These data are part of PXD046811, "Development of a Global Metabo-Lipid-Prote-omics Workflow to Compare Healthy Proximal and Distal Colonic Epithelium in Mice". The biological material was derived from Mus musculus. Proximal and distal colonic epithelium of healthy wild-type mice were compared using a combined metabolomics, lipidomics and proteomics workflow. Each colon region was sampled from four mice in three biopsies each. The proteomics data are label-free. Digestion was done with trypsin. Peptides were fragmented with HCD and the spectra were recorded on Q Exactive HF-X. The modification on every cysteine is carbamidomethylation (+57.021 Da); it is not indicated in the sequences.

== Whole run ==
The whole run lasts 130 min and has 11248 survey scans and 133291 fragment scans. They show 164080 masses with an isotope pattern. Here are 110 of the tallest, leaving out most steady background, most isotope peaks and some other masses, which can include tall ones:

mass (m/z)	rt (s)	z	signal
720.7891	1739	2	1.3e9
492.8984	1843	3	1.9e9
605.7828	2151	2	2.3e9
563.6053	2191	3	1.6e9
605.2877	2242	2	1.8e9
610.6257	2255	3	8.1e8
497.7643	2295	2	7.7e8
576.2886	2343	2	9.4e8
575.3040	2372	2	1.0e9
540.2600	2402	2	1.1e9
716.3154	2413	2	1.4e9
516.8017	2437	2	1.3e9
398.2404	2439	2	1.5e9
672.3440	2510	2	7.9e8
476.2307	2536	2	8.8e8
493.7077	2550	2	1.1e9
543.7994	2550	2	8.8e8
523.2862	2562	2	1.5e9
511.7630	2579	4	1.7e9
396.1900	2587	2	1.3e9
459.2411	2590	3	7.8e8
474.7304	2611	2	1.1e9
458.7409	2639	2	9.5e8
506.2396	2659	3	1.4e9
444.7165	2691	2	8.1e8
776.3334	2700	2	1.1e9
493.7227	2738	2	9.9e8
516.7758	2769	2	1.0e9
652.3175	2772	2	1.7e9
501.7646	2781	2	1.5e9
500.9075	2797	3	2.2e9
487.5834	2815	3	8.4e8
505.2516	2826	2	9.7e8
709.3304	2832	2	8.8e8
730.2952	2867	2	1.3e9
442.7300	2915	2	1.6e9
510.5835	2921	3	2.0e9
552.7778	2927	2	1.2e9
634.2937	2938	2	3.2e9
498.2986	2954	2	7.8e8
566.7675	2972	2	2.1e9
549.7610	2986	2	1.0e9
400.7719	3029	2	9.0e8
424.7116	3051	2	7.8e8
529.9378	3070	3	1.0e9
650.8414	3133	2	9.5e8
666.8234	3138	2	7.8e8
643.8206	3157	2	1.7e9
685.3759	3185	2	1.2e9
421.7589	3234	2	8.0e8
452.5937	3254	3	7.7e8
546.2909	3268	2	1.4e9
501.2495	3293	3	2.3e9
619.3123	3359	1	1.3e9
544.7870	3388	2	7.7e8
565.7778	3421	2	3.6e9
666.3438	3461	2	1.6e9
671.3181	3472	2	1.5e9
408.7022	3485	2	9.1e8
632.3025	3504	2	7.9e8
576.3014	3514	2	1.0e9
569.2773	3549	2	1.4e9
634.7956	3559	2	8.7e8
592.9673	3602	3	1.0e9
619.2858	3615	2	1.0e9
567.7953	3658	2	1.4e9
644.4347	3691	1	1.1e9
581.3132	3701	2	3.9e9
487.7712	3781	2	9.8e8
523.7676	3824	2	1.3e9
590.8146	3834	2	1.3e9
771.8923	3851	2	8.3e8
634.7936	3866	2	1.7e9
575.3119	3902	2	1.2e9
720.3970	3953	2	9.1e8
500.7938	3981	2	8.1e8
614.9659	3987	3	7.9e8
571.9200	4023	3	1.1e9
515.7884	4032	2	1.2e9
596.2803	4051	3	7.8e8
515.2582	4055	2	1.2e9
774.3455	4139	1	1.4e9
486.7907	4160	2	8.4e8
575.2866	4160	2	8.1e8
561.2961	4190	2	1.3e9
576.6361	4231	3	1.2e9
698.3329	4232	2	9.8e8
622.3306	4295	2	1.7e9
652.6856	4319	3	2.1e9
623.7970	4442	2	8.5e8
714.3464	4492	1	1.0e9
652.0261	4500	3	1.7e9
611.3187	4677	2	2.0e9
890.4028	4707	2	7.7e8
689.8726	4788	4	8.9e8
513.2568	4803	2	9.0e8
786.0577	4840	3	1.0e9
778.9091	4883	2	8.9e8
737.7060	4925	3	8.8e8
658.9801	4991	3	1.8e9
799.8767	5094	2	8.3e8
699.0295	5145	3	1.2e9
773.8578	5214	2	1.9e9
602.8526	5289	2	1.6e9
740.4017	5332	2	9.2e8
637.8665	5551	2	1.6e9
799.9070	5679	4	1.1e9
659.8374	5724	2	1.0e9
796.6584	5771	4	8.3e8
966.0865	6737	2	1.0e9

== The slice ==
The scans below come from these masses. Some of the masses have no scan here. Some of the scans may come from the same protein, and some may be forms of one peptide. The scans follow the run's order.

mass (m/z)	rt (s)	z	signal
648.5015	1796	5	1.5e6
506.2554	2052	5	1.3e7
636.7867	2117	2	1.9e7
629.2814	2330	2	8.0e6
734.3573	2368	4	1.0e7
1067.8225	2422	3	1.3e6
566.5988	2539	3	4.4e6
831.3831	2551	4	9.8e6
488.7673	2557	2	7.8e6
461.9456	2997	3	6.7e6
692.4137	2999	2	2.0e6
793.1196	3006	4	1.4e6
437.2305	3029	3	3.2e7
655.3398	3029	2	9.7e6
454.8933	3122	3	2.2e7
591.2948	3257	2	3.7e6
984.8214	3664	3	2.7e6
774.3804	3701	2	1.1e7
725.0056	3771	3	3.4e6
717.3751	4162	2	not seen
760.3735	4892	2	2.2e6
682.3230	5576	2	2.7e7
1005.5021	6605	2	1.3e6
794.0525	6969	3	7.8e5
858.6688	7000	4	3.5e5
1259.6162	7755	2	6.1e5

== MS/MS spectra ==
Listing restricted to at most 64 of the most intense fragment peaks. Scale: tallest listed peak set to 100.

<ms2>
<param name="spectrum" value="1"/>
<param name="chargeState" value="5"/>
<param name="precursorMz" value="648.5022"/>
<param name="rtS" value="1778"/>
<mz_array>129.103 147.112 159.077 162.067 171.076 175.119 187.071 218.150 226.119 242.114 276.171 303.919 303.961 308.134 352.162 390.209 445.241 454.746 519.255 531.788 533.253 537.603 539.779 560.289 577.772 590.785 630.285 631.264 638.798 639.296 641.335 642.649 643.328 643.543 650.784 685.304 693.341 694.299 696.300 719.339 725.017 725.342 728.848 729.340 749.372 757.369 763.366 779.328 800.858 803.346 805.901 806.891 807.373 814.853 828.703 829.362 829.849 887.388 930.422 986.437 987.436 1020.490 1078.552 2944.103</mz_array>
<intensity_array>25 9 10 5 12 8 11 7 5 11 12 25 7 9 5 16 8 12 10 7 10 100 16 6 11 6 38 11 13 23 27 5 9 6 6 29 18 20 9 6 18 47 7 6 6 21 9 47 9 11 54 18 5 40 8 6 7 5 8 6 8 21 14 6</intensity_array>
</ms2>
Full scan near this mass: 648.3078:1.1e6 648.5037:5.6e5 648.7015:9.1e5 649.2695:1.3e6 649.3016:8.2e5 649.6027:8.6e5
Assignments:
147.11,y1 +K
445.24,y5
454.75,y10++
1078.55,y12 +P[Oxidation]G
539.78,y12++
693.34,y15++ +P[Oxidation]GH
728.85,y16++ +A
757.37,y17++ +G
805.90,y18++ +P
537.60,y18+++
308.13,b7++
650.78,b14++
694.30,b15++ +S
779.33,b17++ +P[Oxidation]G
814.85,b18++ +A
129.10,y1-H2O
226.12,GAP internal
242.11,P[Oxidation]GA internal
Ranking:
1. DGSP[Oxidation]GGKGDRGENGSP[Oxidation]GAPGAP[Oxidation]GHP[Oxidation]GPP[Oxidation]GPVGPSGK [0.35]

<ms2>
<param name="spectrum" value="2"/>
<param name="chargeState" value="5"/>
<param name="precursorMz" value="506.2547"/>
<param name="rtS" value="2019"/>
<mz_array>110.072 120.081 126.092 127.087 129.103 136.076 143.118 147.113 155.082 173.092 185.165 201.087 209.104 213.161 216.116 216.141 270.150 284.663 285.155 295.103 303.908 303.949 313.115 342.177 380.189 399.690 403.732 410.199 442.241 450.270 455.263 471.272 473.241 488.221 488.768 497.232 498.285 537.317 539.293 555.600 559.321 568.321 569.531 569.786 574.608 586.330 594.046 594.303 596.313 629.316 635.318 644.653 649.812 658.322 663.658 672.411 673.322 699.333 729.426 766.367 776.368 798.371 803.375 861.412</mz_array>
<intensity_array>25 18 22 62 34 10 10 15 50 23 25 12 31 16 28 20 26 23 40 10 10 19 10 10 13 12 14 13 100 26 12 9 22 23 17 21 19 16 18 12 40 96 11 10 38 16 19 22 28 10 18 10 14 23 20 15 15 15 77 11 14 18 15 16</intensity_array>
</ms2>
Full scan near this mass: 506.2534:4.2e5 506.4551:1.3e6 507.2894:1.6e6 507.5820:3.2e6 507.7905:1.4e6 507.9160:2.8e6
Assignments:
442.24,y4
539.29,y5 +P
270.15,y5++
596.31,y6 +G
403.73,y8++ +PI
488.77,y10++ +P[Oxidation]G
629.32,y13++ +SGH
155.08,b2 +GP
776.37,b17++
555.60,b18+++ +P[Oxidation]
861.41,b19++ +G
574.61,b19+++
644.65,b21+++ +PI
663.66,b22+++ +G
699.33,b16-NH3++
127.09,a2
110.07,H immonium
Ranking:
1. GPVGPHGPP[Oxidation]GKDGTSGHP[Oxidation]GPIGPP[Oxidation]GPR [0.35]

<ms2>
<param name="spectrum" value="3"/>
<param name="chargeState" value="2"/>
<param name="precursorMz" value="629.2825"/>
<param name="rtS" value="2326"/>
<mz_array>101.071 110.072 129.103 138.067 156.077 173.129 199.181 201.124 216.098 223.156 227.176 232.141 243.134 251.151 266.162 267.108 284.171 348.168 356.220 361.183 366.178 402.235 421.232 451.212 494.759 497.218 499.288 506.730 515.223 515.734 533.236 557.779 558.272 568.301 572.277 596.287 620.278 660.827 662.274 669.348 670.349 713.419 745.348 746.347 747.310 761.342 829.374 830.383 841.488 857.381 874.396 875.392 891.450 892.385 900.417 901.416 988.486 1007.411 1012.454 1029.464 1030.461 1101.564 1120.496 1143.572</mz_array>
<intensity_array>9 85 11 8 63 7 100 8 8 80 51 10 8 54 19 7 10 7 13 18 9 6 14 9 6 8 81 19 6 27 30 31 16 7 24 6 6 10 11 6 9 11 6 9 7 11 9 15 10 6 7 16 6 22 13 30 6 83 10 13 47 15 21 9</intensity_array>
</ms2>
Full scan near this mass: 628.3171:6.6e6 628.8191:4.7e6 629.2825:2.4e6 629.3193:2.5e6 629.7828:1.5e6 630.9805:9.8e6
Assignments:
232.14,y2 +GR
361.18,y3 +E
533.24,y5 +GD
662.27,y6 +E
761.34,y7 +V
892.39,y8 +M
1007.41,y9 +D
1120.50,y10 +I
251.15,b2 +HI
366.18,b3 +D
497.22,b4 +M
596.29,b5 +V
515.22,y5-H2O
348.17,b3-H2O
223.16,a2
620.28,parent-H2O++
110.07,H immonium
Ranking:
1. HIDMVEGDEGR [0.99]
Further peaks fit a co-eluting peptide: LLEACTFHKH/2 at m/z 628.32, with y1 156.08, b2 227.18, y2 284.17, b3 356.22, y3 421.23, y4 568.30, y5 669.35, y6 829.37, y7 900.42, y8 1029.46

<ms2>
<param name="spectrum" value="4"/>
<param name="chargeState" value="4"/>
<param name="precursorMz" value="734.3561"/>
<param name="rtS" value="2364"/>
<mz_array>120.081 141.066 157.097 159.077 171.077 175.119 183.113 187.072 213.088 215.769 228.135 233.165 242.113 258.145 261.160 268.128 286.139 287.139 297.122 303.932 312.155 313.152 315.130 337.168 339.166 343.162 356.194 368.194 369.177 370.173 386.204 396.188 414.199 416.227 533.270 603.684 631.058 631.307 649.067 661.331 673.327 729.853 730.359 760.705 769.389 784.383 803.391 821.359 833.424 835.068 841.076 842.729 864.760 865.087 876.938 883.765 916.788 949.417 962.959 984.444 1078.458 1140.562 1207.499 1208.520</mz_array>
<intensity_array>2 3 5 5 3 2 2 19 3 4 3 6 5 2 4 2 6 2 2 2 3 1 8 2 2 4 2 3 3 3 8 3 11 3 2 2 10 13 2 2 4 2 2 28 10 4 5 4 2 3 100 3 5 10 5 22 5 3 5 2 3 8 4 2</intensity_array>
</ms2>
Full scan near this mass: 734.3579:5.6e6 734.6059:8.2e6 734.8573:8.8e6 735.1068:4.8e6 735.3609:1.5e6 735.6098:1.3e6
Assignments:
175.12,y1 +R
416.23,y4 +P[Oxidation]GA
769.39,y16++
833.42,y18++ +GA
876.94,y19++ +S
962.96,y21++ +GD
1140.56,y25++
760.71,y25+++
784.38,y26+++ +A
803.39,y27+++ +G
841.08,y28+++ +P[Oxidation]
864.76,y29+++ +A
883.77,y30+++ +G
916.79,y31+++ +V
187.07,b2 +GE
286.14,b3 +V
343.16,b4 +G
414.20,b5 +A
533.27,y12-NH3++
268.13,b3-H2O
396.19,b5-H2O
159.08,a2
258.15,a3
386.20,a5
729.85,parent-H2O++++
157.10,VG internal
171.08,P[Oxidation]G internal
228.14,VGA internal
242.11,GAP[Oxidation] internal
313.15,AP[Oxidation]GA internal
356.19,P[Oxidation]GGK internal
369.18,PP[Oxidation]GT internal
865.09,y29+++ iso1
Ranking:
1. GEVGAP[Oxidation]GAP[Oxidation]GGKGDSGAP[Oxidation]GERGPP[Oxidation]GTAGIP[Oxidation]GAR [0.35]

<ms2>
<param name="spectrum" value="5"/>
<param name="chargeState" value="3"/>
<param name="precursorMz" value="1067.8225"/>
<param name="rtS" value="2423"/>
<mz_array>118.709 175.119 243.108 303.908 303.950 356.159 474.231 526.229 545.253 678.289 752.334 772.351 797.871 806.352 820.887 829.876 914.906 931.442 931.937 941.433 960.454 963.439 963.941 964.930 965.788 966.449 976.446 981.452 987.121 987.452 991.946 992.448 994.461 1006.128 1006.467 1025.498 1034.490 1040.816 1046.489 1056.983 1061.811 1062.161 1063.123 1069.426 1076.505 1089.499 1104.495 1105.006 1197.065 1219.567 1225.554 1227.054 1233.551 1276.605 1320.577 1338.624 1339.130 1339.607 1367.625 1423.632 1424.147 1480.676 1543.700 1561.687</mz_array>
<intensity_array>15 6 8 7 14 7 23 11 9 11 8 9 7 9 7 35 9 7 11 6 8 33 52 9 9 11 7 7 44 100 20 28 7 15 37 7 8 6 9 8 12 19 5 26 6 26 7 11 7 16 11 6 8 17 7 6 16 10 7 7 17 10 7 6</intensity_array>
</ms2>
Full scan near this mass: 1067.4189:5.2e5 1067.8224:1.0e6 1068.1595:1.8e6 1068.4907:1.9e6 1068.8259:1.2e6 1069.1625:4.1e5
Assignments:
175.12,y1 +R
474.23,y4 +P[Oxidation]GE
678.29,y6 +GM[Oxidation]
806.35,y7 +Q
976.45,y9 +GL
1089.50,y10 +P[Oxidation]
545.25,y10++
1233.55,y12 +GS
1320.58,y13 +S
1561.69,y16 +P[Oxidation]GA
829.88,y17++ +P
914.91,y19++ +P[Oxidation]G
963.44,y20++ +P
991.95,y21++ +G
1104.50,y24++ +GPA
1197.07,y26++ +GK
1225.55,y27++ +G
1338.62,y29++ +PE
1423.63,y31++ +P[Oxidation]G
1006.13,y33+++ +GP[Oxidation]
243.11,b4
356.16,b5 +P[Oxidation]
526.23,b7 +P[Oxidation]G
752.33,b9 +PE
994.46,b12 +GGK
1219.57,b15 +GPA
1276.61,b16 +G
1543.70,b19 +PP[Oxidation]G
772.35,b19++
820.89,b20++ +P
941.43,b23++ +P[Oxidation]GA
1056.98,b26++ +SGS
1025.50,y10-CH4SO
797.87,y17-CH4SO++
931.44,y20-CH4SO++
1105.01,b27-NH3++
1046.49,parent-CH4SO+++
1061.81,parent-H2O+++
1062.16,parent-NH3+++
931.94,y20-CH4SO++ iso1
963.94,y20++ iso1
992.45,y21++ iso1
1006.47,y33+++ iso1
1339.13,y29++ iso1
Ranking:
1. GGAGP[Oxidation]P[Oxidation]GPEGGKGPAGPP[Oxidation]GPP[Oxidation]GASGSP[Oxidation]GLQGM[Oxidation]P[Oxidation]GER [0.70]

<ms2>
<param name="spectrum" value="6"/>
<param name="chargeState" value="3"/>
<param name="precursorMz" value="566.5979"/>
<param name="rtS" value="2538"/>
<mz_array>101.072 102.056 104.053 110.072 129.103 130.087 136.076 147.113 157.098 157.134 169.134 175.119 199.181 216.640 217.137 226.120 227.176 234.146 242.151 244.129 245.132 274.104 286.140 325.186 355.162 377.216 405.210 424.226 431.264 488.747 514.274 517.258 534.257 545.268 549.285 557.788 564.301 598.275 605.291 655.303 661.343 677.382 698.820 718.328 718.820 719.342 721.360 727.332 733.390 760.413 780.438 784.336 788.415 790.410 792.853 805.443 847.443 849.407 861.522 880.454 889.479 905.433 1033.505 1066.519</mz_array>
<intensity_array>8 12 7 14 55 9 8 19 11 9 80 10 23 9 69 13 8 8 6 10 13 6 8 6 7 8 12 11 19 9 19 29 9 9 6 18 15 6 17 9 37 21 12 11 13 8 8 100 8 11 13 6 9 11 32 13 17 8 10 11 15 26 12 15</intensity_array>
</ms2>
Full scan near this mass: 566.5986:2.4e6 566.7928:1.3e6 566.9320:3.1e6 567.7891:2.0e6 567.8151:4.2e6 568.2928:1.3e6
Assignments:
147.11,y1 +K
234.15,y2 +S
405.21,y4 +GN
534.26,y5 +E
605.29,y6 +A
733.39,y7 +K
880.45,y8 +F
1066.52,y10 +GE
655.30,y12++ +NE
698.82,y13++ +S
727.33,y14++ +G
792.85,y15++ +M
245.13,b2 +LM
129.10,y1-H2O
130.09,y1-NH3
718.33,y14-H2O++
718.82,y14-NH3++
784.34,y15-NH3++
217.14,a2
102.06,E immonium
104.05,M immonium
Ranking:
1. LMGSNEGEFKAEGNSK [0.99]
Further peaks fit a co-eluting peptide: VGESVFHTTR/2 at m/z 566.79, with b2 157.10, y1 175.12, b3 286.14, y3 377.22, y4 514.27, y5 661.34, y6 760.41, y7 847.44, y9 1033.51

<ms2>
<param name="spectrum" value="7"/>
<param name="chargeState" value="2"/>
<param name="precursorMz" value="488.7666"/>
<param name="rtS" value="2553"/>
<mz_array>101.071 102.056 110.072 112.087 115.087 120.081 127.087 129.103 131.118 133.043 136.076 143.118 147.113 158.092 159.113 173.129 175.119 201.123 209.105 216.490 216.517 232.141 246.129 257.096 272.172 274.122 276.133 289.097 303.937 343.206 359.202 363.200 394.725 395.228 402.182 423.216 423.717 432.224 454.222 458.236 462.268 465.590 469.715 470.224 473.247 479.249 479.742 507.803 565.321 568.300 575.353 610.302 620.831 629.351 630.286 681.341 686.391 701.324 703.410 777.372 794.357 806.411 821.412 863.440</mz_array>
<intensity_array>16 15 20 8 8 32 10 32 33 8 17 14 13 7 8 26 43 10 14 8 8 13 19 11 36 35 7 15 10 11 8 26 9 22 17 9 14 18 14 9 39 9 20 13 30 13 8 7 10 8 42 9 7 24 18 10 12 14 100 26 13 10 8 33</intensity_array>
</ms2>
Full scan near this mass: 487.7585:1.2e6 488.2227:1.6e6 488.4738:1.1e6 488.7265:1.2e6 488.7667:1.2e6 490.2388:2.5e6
Assignments:
175.12,y1 +R
363.20,y3 +ST
462.27,y4 +V
575.35,y5 +I
703.41,y6 +Q
863.44,y7 +C
432.22,y7++
274.12,b2 +IC
402.18,b3 +Q
158.09,y1-NH3
686.39,y6-NH3
343.21,y6-H2O++
423.22,y7-H2O++
246.13,a2
101.07,Q immonium
112.09,R-NH3 immonium
133.04,C(cam) immonium
Ranking:
1. ICQIVSTR [0.99]

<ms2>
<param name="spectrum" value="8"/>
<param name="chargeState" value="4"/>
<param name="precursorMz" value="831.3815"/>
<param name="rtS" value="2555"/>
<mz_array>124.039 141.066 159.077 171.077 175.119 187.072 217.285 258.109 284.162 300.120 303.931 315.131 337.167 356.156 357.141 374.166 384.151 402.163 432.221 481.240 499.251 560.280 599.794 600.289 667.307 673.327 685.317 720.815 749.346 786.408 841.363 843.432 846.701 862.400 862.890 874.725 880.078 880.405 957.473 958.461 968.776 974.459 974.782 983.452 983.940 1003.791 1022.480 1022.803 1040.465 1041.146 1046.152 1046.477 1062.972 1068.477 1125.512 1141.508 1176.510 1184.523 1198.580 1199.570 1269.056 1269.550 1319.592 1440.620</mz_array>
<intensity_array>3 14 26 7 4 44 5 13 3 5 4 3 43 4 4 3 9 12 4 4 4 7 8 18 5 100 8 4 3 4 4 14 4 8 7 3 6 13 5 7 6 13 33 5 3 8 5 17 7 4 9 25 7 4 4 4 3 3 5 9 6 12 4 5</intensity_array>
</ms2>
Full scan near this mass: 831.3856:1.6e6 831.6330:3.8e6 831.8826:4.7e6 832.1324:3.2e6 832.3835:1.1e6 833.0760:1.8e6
Assignments:
175.12,y1 +R
432.22,y4 +AGE
560.28,y6 +GA
673.33,y7 +P[Oxidation]
337.17,y7++
786.41,y8 +L
843.43,y9 +G
957.47,y10 +N
1198.58,y13 +P[Oxidation]GA
599.79,y13++
749.35,y16++ +P[Oxidation]GE
1319.59,y28++
880.08,y28+++
974.46,y31+++ +P[Oxidation]GI
1022.48,y33+++ +GS
1046.15,y34+++ +A
187.07,b2 +GE
258.11,b3 +A
315.13,b4 +G
402.16,b5 +S
685.32,b8 +P[Oxidation]GI
1062.97,b23++
1269.06,b28++
384.15,b5-H2O
667.31,b8-H2O
159.08,a2
374.17,a5
171.08,P[Oxidation]G internal
284.16,P[Oxidation]GI internal
300.12,P[Oxidation]GE internal
356.16,P[Oxidation]GAN internal
357.14,GEP[Oxidation]G internal
1269.55,b28++ iso1
Ranking:
1. GEAGSP[Oxidation]GIP[Oxidation]GPKGEDGKDGSP[Oxidation]GEP[Oxidation]GANGLP[Oxidation]GAAGER [0.35]

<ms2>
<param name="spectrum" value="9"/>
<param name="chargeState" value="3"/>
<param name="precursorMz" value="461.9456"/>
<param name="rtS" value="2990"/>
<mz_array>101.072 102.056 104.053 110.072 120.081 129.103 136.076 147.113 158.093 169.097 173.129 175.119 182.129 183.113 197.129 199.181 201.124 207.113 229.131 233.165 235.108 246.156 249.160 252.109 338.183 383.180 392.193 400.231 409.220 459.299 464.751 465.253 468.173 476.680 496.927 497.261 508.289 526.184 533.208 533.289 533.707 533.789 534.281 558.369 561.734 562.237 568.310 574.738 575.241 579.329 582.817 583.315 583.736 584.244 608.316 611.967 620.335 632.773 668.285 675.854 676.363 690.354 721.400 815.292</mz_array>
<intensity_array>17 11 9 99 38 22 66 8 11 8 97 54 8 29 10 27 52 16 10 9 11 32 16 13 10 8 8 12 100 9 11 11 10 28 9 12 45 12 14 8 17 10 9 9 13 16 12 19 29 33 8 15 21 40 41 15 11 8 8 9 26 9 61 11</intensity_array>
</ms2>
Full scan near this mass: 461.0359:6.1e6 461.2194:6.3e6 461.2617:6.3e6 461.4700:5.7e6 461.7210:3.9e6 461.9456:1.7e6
Assignments:
147.11,y1 +K
459.30,y4 +IAQ
558.37,y5 +V
579.33,y11++
129.10,y1-H2O
199.18,a2
101.07,Q immonium
102.06,E immonium
Ranking:
1. IIAGDKEVVIAQK [0.90]
Further peaks fit a co-eluting peptide: HNNCMASHLTPAVYAR/4 at m/z 461.22, with y1 175.12, y2 246.16, b2 252.11, y3 409.22, y4 508.29, b4 526.18, b7 815.29

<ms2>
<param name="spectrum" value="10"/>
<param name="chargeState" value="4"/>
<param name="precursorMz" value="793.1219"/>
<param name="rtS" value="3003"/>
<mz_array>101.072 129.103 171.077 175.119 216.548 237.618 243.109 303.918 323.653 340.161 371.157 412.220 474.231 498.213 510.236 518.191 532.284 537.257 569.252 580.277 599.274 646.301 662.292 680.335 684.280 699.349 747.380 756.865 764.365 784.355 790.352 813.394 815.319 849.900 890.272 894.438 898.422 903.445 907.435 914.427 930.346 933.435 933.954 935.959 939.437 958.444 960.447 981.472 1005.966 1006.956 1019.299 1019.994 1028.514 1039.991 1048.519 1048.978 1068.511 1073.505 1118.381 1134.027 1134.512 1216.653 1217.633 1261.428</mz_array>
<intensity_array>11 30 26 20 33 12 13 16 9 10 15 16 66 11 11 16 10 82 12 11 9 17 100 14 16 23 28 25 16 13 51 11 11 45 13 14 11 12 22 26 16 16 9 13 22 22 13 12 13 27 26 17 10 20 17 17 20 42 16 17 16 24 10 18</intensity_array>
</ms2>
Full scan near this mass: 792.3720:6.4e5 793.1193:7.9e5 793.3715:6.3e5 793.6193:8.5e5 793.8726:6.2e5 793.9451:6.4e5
Assignments:
175.12,y1 +R
474.23,y4 +P[Oxidation]GE
237.62,y4++
662.29,y6 +GM
790.35,y7 +Q
903.45,y8 +L
960.45,y9 +G
1073.51,y10 +P[Oxidation]
537.26,y10++
243.11,b4
340.16,b5 +P
510.24,b7 +P[Oxidation]G
764.37,b19++
933.44,b23++
1048.98,b26++ +SGS
1134.03,b28++ +P[Oxidation]G
1039.99,b26-H2O++
412.22,P[Oxidation]GLQ internal
101.07,Q immonium
Ranking:
1. GGAGPP[Oxidation]GPEGGKGPAGPP[Oxidation]GPP[Oxidation]GASGSP[Oxidation]GLQGMP[Oxidation]GER [0.30]

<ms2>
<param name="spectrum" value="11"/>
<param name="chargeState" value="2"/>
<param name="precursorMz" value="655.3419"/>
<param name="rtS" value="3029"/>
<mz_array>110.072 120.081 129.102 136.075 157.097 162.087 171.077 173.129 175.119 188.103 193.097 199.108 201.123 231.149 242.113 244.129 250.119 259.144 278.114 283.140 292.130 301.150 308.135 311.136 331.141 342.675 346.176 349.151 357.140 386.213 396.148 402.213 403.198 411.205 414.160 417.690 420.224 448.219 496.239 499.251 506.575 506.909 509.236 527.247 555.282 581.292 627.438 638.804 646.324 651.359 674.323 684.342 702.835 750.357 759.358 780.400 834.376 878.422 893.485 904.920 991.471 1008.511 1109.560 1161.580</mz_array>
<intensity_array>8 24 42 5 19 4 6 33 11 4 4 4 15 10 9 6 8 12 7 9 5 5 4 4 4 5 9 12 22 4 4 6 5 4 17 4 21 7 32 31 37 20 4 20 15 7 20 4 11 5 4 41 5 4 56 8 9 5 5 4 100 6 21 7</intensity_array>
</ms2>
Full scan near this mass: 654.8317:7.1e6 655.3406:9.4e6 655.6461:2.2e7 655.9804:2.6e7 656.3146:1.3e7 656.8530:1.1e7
Assignments:
175.12,y1 +R
651.36,y5
780.40,y6 +E
893.49,y7 +L
1008.51,y8 +D
1109.56,y9 +T
555.28,y9++
201.12,b2 +TV
173.13,a2
349.15,NAY internal
136.08,Y immonium
Ranking:
1. TVTDLENAYKR [0.99]

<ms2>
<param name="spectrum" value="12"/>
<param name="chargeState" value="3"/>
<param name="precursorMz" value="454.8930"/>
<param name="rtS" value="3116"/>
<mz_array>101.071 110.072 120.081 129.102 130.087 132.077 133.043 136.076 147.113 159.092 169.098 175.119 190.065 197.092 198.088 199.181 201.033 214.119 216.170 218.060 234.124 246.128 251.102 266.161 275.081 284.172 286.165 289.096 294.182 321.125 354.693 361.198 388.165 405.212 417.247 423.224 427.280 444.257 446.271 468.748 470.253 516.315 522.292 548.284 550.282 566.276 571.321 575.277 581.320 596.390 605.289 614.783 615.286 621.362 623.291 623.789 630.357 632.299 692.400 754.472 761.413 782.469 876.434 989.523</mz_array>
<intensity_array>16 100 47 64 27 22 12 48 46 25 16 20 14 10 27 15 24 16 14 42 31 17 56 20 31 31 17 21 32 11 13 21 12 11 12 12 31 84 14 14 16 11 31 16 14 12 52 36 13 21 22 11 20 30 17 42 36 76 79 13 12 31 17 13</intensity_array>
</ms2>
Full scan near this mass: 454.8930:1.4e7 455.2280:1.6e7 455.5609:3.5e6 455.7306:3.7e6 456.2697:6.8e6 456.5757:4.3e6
Assignments:
147.11,y1 +K
284.17,y2 +H
470.25,y3 +W
761.41,y5 +KY
876.43,y6 +D
989.52,y7 +L
575.28,y8++ +C
632.30,y9++ +N
214.12,b2 +VN
129.10,y1-H2O
130.09,y1-NH3
266.16,y2-H2O
566.28,y8-H2O++
623.29,y9-H2O++
623.79,y9-NH3++
197.09,b2-NH3
110.07,H immonium
133.04,C(cam) immonium
136.08,Y immonium
159.09,W immonium
Ranking:
1. VNCLDKYWHK [0.99]
Further peaks fit a co-eluting peptide: GCAVVEFK/2 at m/z 455.23, with b2 218.06, b3 289.10, y2 294.18, b4 388.17, y3 423.22, y4 522.29, y5 621.36, y6 692.40

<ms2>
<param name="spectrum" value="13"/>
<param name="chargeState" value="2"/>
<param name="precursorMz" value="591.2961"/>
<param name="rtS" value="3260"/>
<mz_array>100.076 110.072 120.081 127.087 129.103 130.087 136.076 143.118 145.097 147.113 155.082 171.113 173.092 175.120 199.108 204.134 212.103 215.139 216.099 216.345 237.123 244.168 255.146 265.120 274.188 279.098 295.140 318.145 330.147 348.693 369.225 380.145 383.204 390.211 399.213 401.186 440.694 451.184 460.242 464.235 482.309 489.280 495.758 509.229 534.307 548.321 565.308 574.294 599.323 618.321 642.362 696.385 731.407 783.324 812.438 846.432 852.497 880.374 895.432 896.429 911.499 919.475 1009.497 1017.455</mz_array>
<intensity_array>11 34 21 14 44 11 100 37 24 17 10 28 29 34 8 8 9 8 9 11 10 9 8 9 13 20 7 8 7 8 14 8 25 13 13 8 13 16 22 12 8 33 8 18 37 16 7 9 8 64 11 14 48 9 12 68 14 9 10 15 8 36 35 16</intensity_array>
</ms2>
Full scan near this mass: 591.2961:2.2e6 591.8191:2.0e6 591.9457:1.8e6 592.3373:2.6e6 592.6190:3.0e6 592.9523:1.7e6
Assignments:
175.12,y1 +R
390.21,y3 +NT
489.28,y4 +V
618.32,y5 +E
731.41,y6 +I
846.43,y7 +D
1009.50,y8 +Y
173.09,b2 +AT
451.18,b4 +YD
155.08,b2-H2O
318.15,b3-H2O
145.10,a2
380.15,TYD internal
136.08,Y immonium
Ranking:
1. ATYDIEVNTR [0.99]

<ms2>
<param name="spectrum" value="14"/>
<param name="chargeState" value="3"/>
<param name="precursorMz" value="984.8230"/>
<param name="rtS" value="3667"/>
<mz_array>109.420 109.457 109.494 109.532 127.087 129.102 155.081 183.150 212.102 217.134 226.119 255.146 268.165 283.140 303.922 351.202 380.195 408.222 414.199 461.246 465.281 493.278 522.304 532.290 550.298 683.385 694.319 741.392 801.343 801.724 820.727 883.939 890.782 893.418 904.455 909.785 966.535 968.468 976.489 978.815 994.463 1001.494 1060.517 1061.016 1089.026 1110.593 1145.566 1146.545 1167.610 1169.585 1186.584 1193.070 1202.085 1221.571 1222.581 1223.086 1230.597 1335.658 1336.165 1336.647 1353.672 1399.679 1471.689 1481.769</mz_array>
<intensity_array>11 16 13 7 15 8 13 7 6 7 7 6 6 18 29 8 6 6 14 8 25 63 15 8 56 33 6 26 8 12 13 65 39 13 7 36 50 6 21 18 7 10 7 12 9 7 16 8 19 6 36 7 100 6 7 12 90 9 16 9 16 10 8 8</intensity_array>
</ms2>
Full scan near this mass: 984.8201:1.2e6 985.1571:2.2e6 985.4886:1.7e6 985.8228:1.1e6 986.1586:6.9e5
Assignments:
683.39,y7
966.54,y10 +P[Oxidation]GL
1110.59,y12 +GS
1167.61,y13 +G
1353.67,y15 +GE
1481.77,y16 +K
741.39,y16++
883.94,y19++ +P[Oxidation]GD
976.49,y21++ +GQ
1060.52,y23++ +PA
1089.03,y24++ +G
1145.57,y25++ +P[Oxidation]
1202.09,y26++ +P[Oxidation]
1230.60,y27++ +G
1335.66,y29++ +PI
909.79,y30+++ +G
1399.68,y31++ +A
155.08,b2 +GP
226.12,b3 +A
283.14,b4 +G
380.20,b5 +P
493.28,b6 +I
550.30,b7 +G
1001.49,b12
1186.58,b14 +GQ
1471.69,b17 +P[Oxidation]GD
893.42,b20++ +KGE
255.15,y2-NH3
1336.65,y15-NH3
1193.07,y26-H2O++
1221.57,y27-H2O++
532.29,b7-H2O
127.09,a2
465.28,a6
522.30,a7
978.82,parent-H2O+++
268.17,GPI internal
414.20,P[Oxidation]GDK internal
1061.02,y23++ iso1
1336.17,y29++ iso1
Ranking:
1. GPAGPIGP[Oxidation]P[Oxidation]GPAGQP[Oxidation]GDKGEGGSP[Oxidation]GLP[Oxidation]GIAGPR [0.70]

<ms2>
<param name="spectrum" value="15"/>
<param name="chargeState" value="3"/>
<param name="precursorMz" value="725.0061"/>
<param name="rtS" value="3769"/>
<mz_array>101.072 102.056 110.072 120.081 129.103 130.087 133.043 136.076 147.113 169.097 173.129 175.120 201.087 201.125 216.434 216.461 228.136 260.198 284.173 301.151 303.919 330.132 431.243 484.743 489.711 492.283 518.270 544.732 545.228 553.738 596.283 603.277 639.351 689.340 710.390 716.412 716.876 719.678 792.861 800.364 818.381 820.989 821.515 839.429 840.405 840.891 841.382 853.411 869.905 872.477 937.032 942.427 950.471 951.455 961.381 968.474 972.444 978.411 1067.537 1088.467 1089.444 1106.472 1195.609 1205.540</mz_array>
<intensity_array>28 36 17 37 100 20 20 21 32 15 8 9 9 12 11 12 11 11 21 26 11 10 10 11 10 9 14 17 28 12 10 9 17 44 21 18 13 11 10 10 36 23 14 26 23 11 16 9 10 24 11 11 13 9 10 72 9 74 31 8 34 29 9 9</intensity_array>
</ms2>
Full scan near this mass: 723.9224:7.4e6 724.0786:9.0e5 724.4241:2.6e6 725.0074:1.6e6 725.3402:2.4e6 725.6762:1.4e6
Assignments:
147.11,y1 +K
839.43,y7
968.47,y8 +E
484.74,y8++
1205.54,b11
603.28,b11++
129.10,y1-H2O
130.09,y1-NH3
950.47,y8-H2O
951.46,y8-NH3
818.38,y13-NH3++
101.07,Q immonium
102.06,E immonium
110.07,H immonium
120.08,F immonium
136.08,Y immonium
Ranking:
1. AFSSAGNRYNHEQIHNAEK [0.25]

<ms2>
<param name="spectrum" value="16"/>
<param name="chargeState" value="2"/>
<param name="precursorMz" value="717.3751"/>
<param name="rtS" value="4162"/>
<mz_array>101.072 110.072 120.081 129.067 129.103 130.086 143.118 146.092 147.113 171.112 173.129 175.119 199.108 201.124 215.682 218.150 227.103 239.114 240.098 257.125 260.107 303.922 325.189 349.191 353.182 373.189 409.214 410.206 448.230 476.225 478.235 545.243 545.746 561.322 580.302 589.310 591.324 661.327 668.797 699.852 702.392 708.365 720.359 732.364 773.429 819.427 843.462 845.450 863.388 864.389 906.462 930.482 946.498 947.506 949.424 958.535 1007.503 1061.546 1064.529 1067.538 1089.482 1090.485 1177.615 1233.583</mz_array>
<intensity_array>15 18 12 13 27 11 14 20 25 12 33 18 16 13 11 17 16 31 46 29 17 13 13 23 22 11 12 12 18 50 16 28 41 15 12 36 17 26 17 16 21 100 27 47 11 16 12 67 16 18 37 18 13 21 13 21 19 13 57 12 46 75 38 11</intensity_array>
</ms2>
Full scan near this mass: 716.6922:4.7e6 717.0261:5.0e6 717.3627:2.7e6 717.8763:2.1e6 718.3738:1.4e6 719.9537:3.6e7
Assignments:
147.11,y1 +K
218.15,y2 +A
349.19,y3 +M
478.24,y4 +E
720.36,y6 +EL
819.43,y7 +V
906.46,y8 +S
1007.50,y9 +T
1064.53,y10 +G
1177.62,y11 +L
589.31,y11++
257.13,b2 +QQ
129.10,y1-H2O
130.09,y1-NH3
201.12,y2-NH3
580.30,y11-H2O++
239.11,b2-H2O
240.10,b2-NH3
353.18,b3-NH3
410.21,b4-NH3
1067.54,b10-H2O
101.07,a1
708.37,parent-H2O++
143.12,LG-CO internal
171.11,LG internal
Ranking:
1. QQLGTSVELEMAK [0.90]

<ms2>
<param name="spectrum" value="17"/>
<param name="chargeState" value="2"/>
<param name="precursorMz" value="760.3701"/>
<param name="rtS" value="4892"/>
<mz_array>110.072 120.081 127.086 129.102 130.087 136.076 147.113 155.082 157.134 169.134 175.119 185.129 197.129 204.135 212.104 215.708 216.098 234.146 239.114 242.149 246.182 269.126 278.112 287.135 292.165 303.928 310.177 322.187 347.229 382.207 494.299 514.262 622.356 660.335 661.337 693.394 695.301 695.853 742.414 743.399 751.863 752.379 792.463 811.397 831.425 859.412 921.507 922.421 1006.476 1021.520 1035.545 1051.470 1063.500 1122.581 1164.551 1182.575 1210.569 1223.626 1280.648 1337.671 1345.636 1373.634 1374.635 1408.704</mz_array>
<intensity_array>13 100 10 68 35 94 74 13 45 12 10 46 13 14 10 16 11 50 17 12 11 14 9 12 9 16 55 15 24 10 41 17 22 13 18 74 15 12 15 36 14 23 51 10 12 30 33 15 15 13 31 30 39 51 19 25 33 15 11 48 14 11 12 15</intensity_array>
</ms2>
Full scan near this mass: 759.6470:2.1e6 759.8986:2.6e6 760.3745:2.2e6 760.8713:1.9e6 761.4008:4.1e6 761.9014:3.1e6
Assignments:
147.11,y1 +K
310.18,y2 +Y
514.26,y4 +GF
661.34,y5 +F
859.41,b6
1006.48,b7 +F
1063.50,b8 +G
1210.57,b9 +F
1373.63,b10 +Y
129.10,y1-H2O
130.09,y1-NH3
292.17,y2-H2O
1182.58,a9
1345.64,a10
751.86,parent-NH3++
120.08,F immonium
136.08,Y immonium
1374.64,b10 iso1
Ranking:
1. RYYNYVFGFYK [0.99]

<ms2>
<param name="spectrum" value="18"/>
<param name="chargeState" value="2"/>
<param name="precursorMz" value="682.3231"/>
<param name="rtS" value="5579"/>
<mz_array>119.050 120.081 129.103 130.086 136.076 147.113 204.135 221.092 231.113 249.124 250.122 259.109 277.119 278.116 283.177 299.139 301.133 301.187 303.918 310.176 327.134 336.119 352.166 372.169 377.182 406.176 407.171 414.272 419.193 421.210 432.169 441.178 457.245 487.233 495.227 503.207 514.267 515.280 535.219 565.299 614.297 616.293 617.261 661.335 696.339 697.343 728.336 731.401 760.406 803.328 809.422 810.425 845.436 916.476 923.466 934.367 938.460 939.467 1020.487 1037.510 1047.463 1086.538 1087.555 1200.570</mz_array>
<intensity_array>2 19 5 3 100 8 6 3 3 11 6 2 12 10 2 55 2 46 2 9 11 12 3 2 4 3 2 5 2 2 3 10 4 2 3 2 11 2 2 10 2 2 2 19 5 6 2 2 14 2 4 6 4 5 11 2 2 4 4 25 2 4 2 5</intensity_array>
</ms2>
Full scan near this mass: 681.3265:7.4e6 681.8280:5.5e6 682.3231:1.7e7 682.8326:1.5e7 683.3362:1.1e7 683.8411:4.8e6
Relative to scan 17, this peptide measures about 156.09 Da lighter. The peaks in common include that scan's y1, y2, y4 and y5.
Assignments:
147.11,y1 +K
310.18,y2 +Y
457.25,y3 +F
514.27,y4 +G
661.34,y5 +F
760.41,y6 +V
923.47,y7 +Y
1037.51,y8 +N
1200.57,y9 +Y
327.13,b2 +YY
441.18,b3 +N
129.10,y1-H2O
130.09,y1-NH3
1020.49,y8-NH3
299.14,a2
278.12,YN internal
352.17,FGF internal
377.18,NYV internal
120.08,F immonium
136.08,Y immonium
Ranking:
1. YYNYVFGFYK [0.99]
Further peaks fit a co-eluting peptide: YGDLANWMIPGK/2 at m/z 682.84, with y2 204.14, b2 221.09, y3 301.19, b3 336.12, y4 414.27, y7 845.44, y8 916.48

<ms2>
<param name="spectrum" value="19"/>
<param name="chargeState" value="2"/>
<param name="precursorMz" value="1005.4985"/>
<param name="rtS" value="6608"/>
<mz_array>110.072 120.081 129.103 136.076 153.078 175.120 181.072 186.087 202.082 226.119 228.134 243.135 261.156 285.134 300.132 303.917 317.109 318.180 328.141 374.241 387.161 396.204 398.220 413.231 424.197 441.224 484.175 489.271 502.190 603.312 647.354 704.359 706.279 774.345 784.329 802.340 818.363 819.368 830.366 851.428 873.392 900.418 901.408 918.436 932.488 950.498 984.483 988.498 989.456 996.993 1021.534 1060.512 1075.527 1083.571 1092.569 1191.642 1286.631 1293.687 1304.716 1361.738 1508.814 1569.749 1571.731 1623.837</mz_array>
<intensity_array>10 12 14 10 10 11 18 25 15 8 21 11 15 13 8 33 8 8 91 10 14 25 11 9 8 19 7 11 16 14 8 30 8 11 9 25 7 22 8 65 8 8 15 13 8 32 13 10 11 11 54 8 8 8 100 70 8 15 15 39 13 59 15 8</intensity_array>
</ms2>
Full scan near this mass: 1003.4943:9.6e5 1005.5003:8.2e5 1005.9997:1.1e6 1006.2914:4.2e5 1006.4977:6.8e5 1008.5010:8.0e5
Assignments:
261.16,y2 +NK
374.24,y3 +I
489.27,y4 +D
603.31,y5 +N
704.36,y6 +T
851.43,y7 +F
950.50,y8 +V
1021.53,y9 +A
1092.57,y10 +A
1191.64,y11 +V
1304.72,y12 +L
1361.74,y13 +G
1508.81,y14 +F
1623.84,y15 +D
186.09,b2 +AN
300.13,b3 +N
387.16,b4 +S
502.19,b5 +D
706.28,b7 +FG
819.37,b8 +L
918.44,b9 +V
1060.51,b11 +AA
129.10,y1-H2O
932.49,y8-H2O
484.18,b5-H2O
802.34,b8-NH3
900.42,b9-H2O
901.41,b9-NH3
996.99,parent-NH3++
202.08,NS internal
228.13,IN internal
317.11,NSD internal
318.18,FGL internal
120.08,F immonium
Ranking:
1. ANNSDFGLVAAVFTNDINK [0.99]

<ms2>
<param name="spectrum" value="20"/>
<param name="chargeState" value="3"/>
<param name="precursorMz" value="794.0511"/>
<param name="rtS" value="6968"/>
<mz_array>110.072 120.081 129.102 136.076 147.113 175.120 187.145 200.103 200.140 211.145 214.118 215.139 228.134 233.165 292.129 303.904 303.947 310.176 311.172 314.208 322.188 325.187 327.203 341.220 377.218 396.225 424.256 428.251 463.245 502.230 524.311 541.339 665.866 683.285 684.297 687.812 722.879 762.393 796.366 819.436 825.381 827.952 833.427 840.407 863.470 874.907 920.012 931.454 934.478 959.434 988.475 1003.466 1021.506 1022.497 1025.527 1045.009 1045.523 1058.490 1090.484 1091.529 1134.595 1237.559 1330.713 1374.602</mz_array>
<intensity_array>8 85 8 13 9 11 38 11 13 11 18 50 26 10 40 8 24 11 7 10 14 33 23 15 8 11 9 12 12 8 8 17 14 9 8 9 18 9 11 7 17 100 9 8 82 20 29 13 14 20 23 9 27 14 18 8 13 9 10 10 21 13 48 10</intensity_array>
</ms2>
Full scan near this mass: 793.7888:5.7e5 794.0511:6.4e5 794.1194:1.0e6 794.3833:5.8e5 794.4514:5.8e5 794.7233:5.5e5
Assignments:
147.11,y1 +K
310.18,y2 +Y
684.30,y5 +NEM
840.41,y7 +GV
1003.47,y8 +Y
502.23,y8++
1090.48,y9 +S
1237.56,y10 +F
1374.60,y11 +H
687.81,y11++
825.38,y13++ +FQ
874.91,y14++ +V
931.45,y15++ +L
988.48,y16++ +N
1045.01,y17++ +I
292.13,b3 +SGF
129.10,y1-H2O
327.20,NLV internal
341.22,INL internal
110.07,H immonium
120.08,F immonium
136.08,Y immonium
Ranking:
1. SGFINLVFQHFSYGVNEMYK [0.99]

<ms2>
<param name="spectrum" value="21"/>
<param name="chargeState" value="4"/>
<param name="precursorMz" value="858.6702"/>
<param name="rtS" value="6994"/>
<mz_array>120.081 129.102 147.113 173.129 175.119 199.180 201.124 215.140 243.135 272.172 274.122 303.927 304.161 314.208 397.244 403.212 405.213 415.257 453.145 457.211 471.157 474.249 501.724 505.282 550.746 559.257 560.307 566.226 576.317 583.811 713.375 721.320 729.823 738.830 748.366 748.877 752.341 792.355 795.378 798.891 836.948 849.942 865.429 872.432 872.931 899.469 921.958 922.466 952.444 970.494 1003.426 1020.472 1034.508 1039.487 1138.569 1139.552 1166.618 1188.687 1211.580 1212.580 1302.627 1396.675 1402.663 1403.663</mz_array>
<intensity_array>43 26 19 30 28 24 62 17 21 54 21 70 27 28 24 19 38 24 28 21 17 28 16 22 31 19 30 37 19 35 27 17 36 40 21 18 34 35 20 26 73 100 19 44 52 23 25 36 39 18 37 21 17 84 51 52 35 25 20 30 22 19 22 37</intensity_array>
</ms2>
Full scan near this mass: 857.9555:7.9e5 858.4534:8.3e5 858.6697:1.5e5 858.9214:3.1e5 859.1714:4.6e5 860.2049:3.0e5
Assignments:
147.11,y1 +K
505.28,y4 +MNL
576.32,y5 +A
713.38,y6 +H
899.47,y7 +W
970.49,y8 +A
1166.62,y10 +PV
583.81,y10++
1396.68,y12 +DD
748.37,y13++ +V
798.89,y14++ +T
872.43,y15++ +F
921.96,y16++ +V
559.26,b11++
738.83,b14++ +MLD
795.38,b15++ +L
129.10,y1-H2O
1003.43,b10-NH3
501.72,b10-H2O++
550.75,b11-NH3++
729.82,b14-H2O++
457.21,PMLD internal
120.08,F immonium
872.93,y15++ iso1
922.47,y16++ iso1
Ranking:
1. QAGPSAHQENPMLDLVFTVDDPVAWHAMNLK [0.90]

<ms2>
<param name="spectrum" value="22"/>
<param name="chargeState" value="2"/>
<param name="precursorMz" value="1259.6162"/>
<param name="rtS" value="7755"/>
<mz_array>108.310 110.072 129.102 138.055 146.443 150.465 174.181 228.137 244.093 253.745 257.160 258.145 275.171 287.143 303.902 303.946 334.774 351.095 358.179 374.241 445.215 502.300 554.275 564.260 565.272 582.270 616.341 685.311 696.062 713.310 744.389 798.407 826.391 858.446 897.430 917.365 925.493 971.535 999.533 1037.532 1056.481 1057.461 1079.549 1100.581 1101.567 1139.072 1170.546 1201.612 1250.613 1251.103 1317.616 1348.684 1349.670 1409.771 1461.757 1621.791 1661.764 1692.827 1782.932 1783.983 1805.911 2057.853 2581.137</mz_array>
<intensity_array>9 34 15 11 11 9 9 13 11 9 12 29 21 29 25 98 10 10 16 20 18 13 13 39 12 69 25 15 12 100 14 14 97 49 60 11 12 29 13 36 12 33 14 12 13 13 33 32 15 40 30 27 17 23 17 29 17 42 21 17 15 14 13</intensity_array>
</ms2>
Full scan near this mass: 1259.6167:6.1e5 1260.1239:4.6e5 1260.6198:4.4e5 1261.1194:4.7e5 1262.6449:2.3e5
Assignments:
275.17,y2 +QK
374.24,y3 +V
502.30,y4 +Q
616.34,y5 +N
744.39,y6 +Q
858.45,y7 +N
971.54,y8 +L
1100.58,y9 +E
1201.61,y10 +T
1348.68,y11 +F
1461.76,y12 +L
1621.79,y13 +C
1692.83,y14 +A
1805.91,y15 +I
1037.53,y17++ +HM
287.14,b2 +[Acetyl]-MI
358.18,b3 +A
445.22,b4 +S
582.27,b5 +H
713.31,b6 +M
826.39,b7 +I
897.43,b8 +A
1057.46,b9 +C
1170.55,b10 +L
1317.62,b11 +F
129.10,y1-H2O
257.16,y2-H2O
258.15,y2-NH3
564.26,b5-H2O
554.28,a5
685.31,a6
1250.61,parent-H2O++
1251.10,parent-NH3++
110.07,H immonium
Ranking:
1. [Acetyl]-MIASHMIACLFTELNQNQVQK [0.99]

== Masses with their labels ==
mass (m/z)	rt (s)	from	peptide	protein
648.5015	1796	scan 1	DGSP[Oxidation]GGKGDRGENGSP[Oxidation]GAPGAP[Oxidation]GHP[Oxidation]GPP[Oxidation]GPVGPSGK (only a guess)	Col3a1, if the peptide is right
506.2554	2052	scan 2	GPVGPHGPP[Oxidation]GKDGTSGHP[Oxidation]GPIGPP[Oxidation]GPR (only a guess)	Col3a1, if the peptide is right
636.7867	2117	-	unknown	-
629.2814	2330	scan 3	HIDMVEGDEGR	Hk2
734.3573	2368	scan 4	GEVGAP[Oxidation]GAP[Oxidation]GGKGDSGAP[Oxidation]GERGPP[Oxidation]GTAGIP[Oxidation]GAR (only a guess)	Col3a1, if the peptide is right
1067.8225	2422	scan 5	GGAGP[Oxidation]P[Oxidation]GPEGGKGPAGPP[Oxidation]GPP[Oxidation]GASGSP[Oxidation]GLQGM[Oxidation]P[Oxidation]GER (uncertain)	Col3a1, if the peptide is right
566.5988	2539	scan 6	LMGSNEGEFKAEGNSK	Col3a1
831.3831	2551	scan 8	GEAGSP[Oxidation]GIP[Oxidation]GPKGEDGKDGSP[Oxidation]GEP[Oxidation]GANGLP[Oxidation]GAAGER (only a guess)	Col3a1, if the peptide is right
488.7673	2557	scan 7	ICQIVSTR	Hk2
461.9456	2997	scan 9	IIAGDKEVVIAQK	Sec31a
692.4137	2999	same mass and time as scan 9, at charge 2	IIAGDKEVVIAQK	Sec31a
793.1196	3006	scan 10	GGAGPP[Oxidation]GPEGGKGPAGPP[Oxidation]GPP[Oxidation]GASGSP[Oxidation]GLQGMP[Oxidation]GER (only a guess)	Col3a1, if the peptide is right
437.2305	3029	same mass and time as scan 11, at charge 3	TVTDLENAYKR	Hexb
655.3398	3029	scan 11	TVTDLENAYKR	Hexb
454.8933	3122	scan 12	VNCLDKYWHK	Lasp1 (or a close relative)
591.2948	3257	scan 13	ATYDIEVNTR	Flot1
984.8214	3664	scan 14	GPAGPIGP[Oxidation]P[Oxidation]GPAGQP[Oxidation]GDKGEGGSP[Oxidation]GLP[Oxidation]GIAGPR (uncertain)	Col3a1, if the peptide is right
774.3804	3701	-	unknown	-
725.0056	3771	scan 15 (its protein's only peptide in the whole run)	AFSSAGNRYNHEQIHNAEK (only a guess)	Zfp955b, if the peptide is right (rests on one peptide)
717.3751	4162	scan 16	QQLGTSVELEMAK	Tmod3
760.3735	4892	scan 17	RYYNYVFGFYK	Hexb
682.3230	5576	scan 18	YYNYVFGFYK	Hexb
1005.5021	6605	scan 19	ANNSDFGLVAAVFTNDINK	Aldh1a2
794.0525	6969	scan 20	SGFINLVFQHFSYGVNEMYK	L2hgdh
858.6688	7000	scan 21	QAGPSAHQENPMLDLVFTVDDPVAWHAMNLK	Tamm41
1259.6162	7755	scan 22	[Acetyl]-MIASHMIACLFTELNQNQVQK	Hk2

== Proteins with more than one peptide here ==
- Scans 3, 7 and 22: 3 peptides of Hexokinase-2 (Hk2, O08528). These scans cover residues 1-21, 244-254 and 374-381 of its 917 residues.
- Scans 11, 17 and 18: 3 peptides of Beta-hexosaminidase subunit beta (Hexb, P20060). These scans cover residues 79-89 and 497-507 of its 536 residues.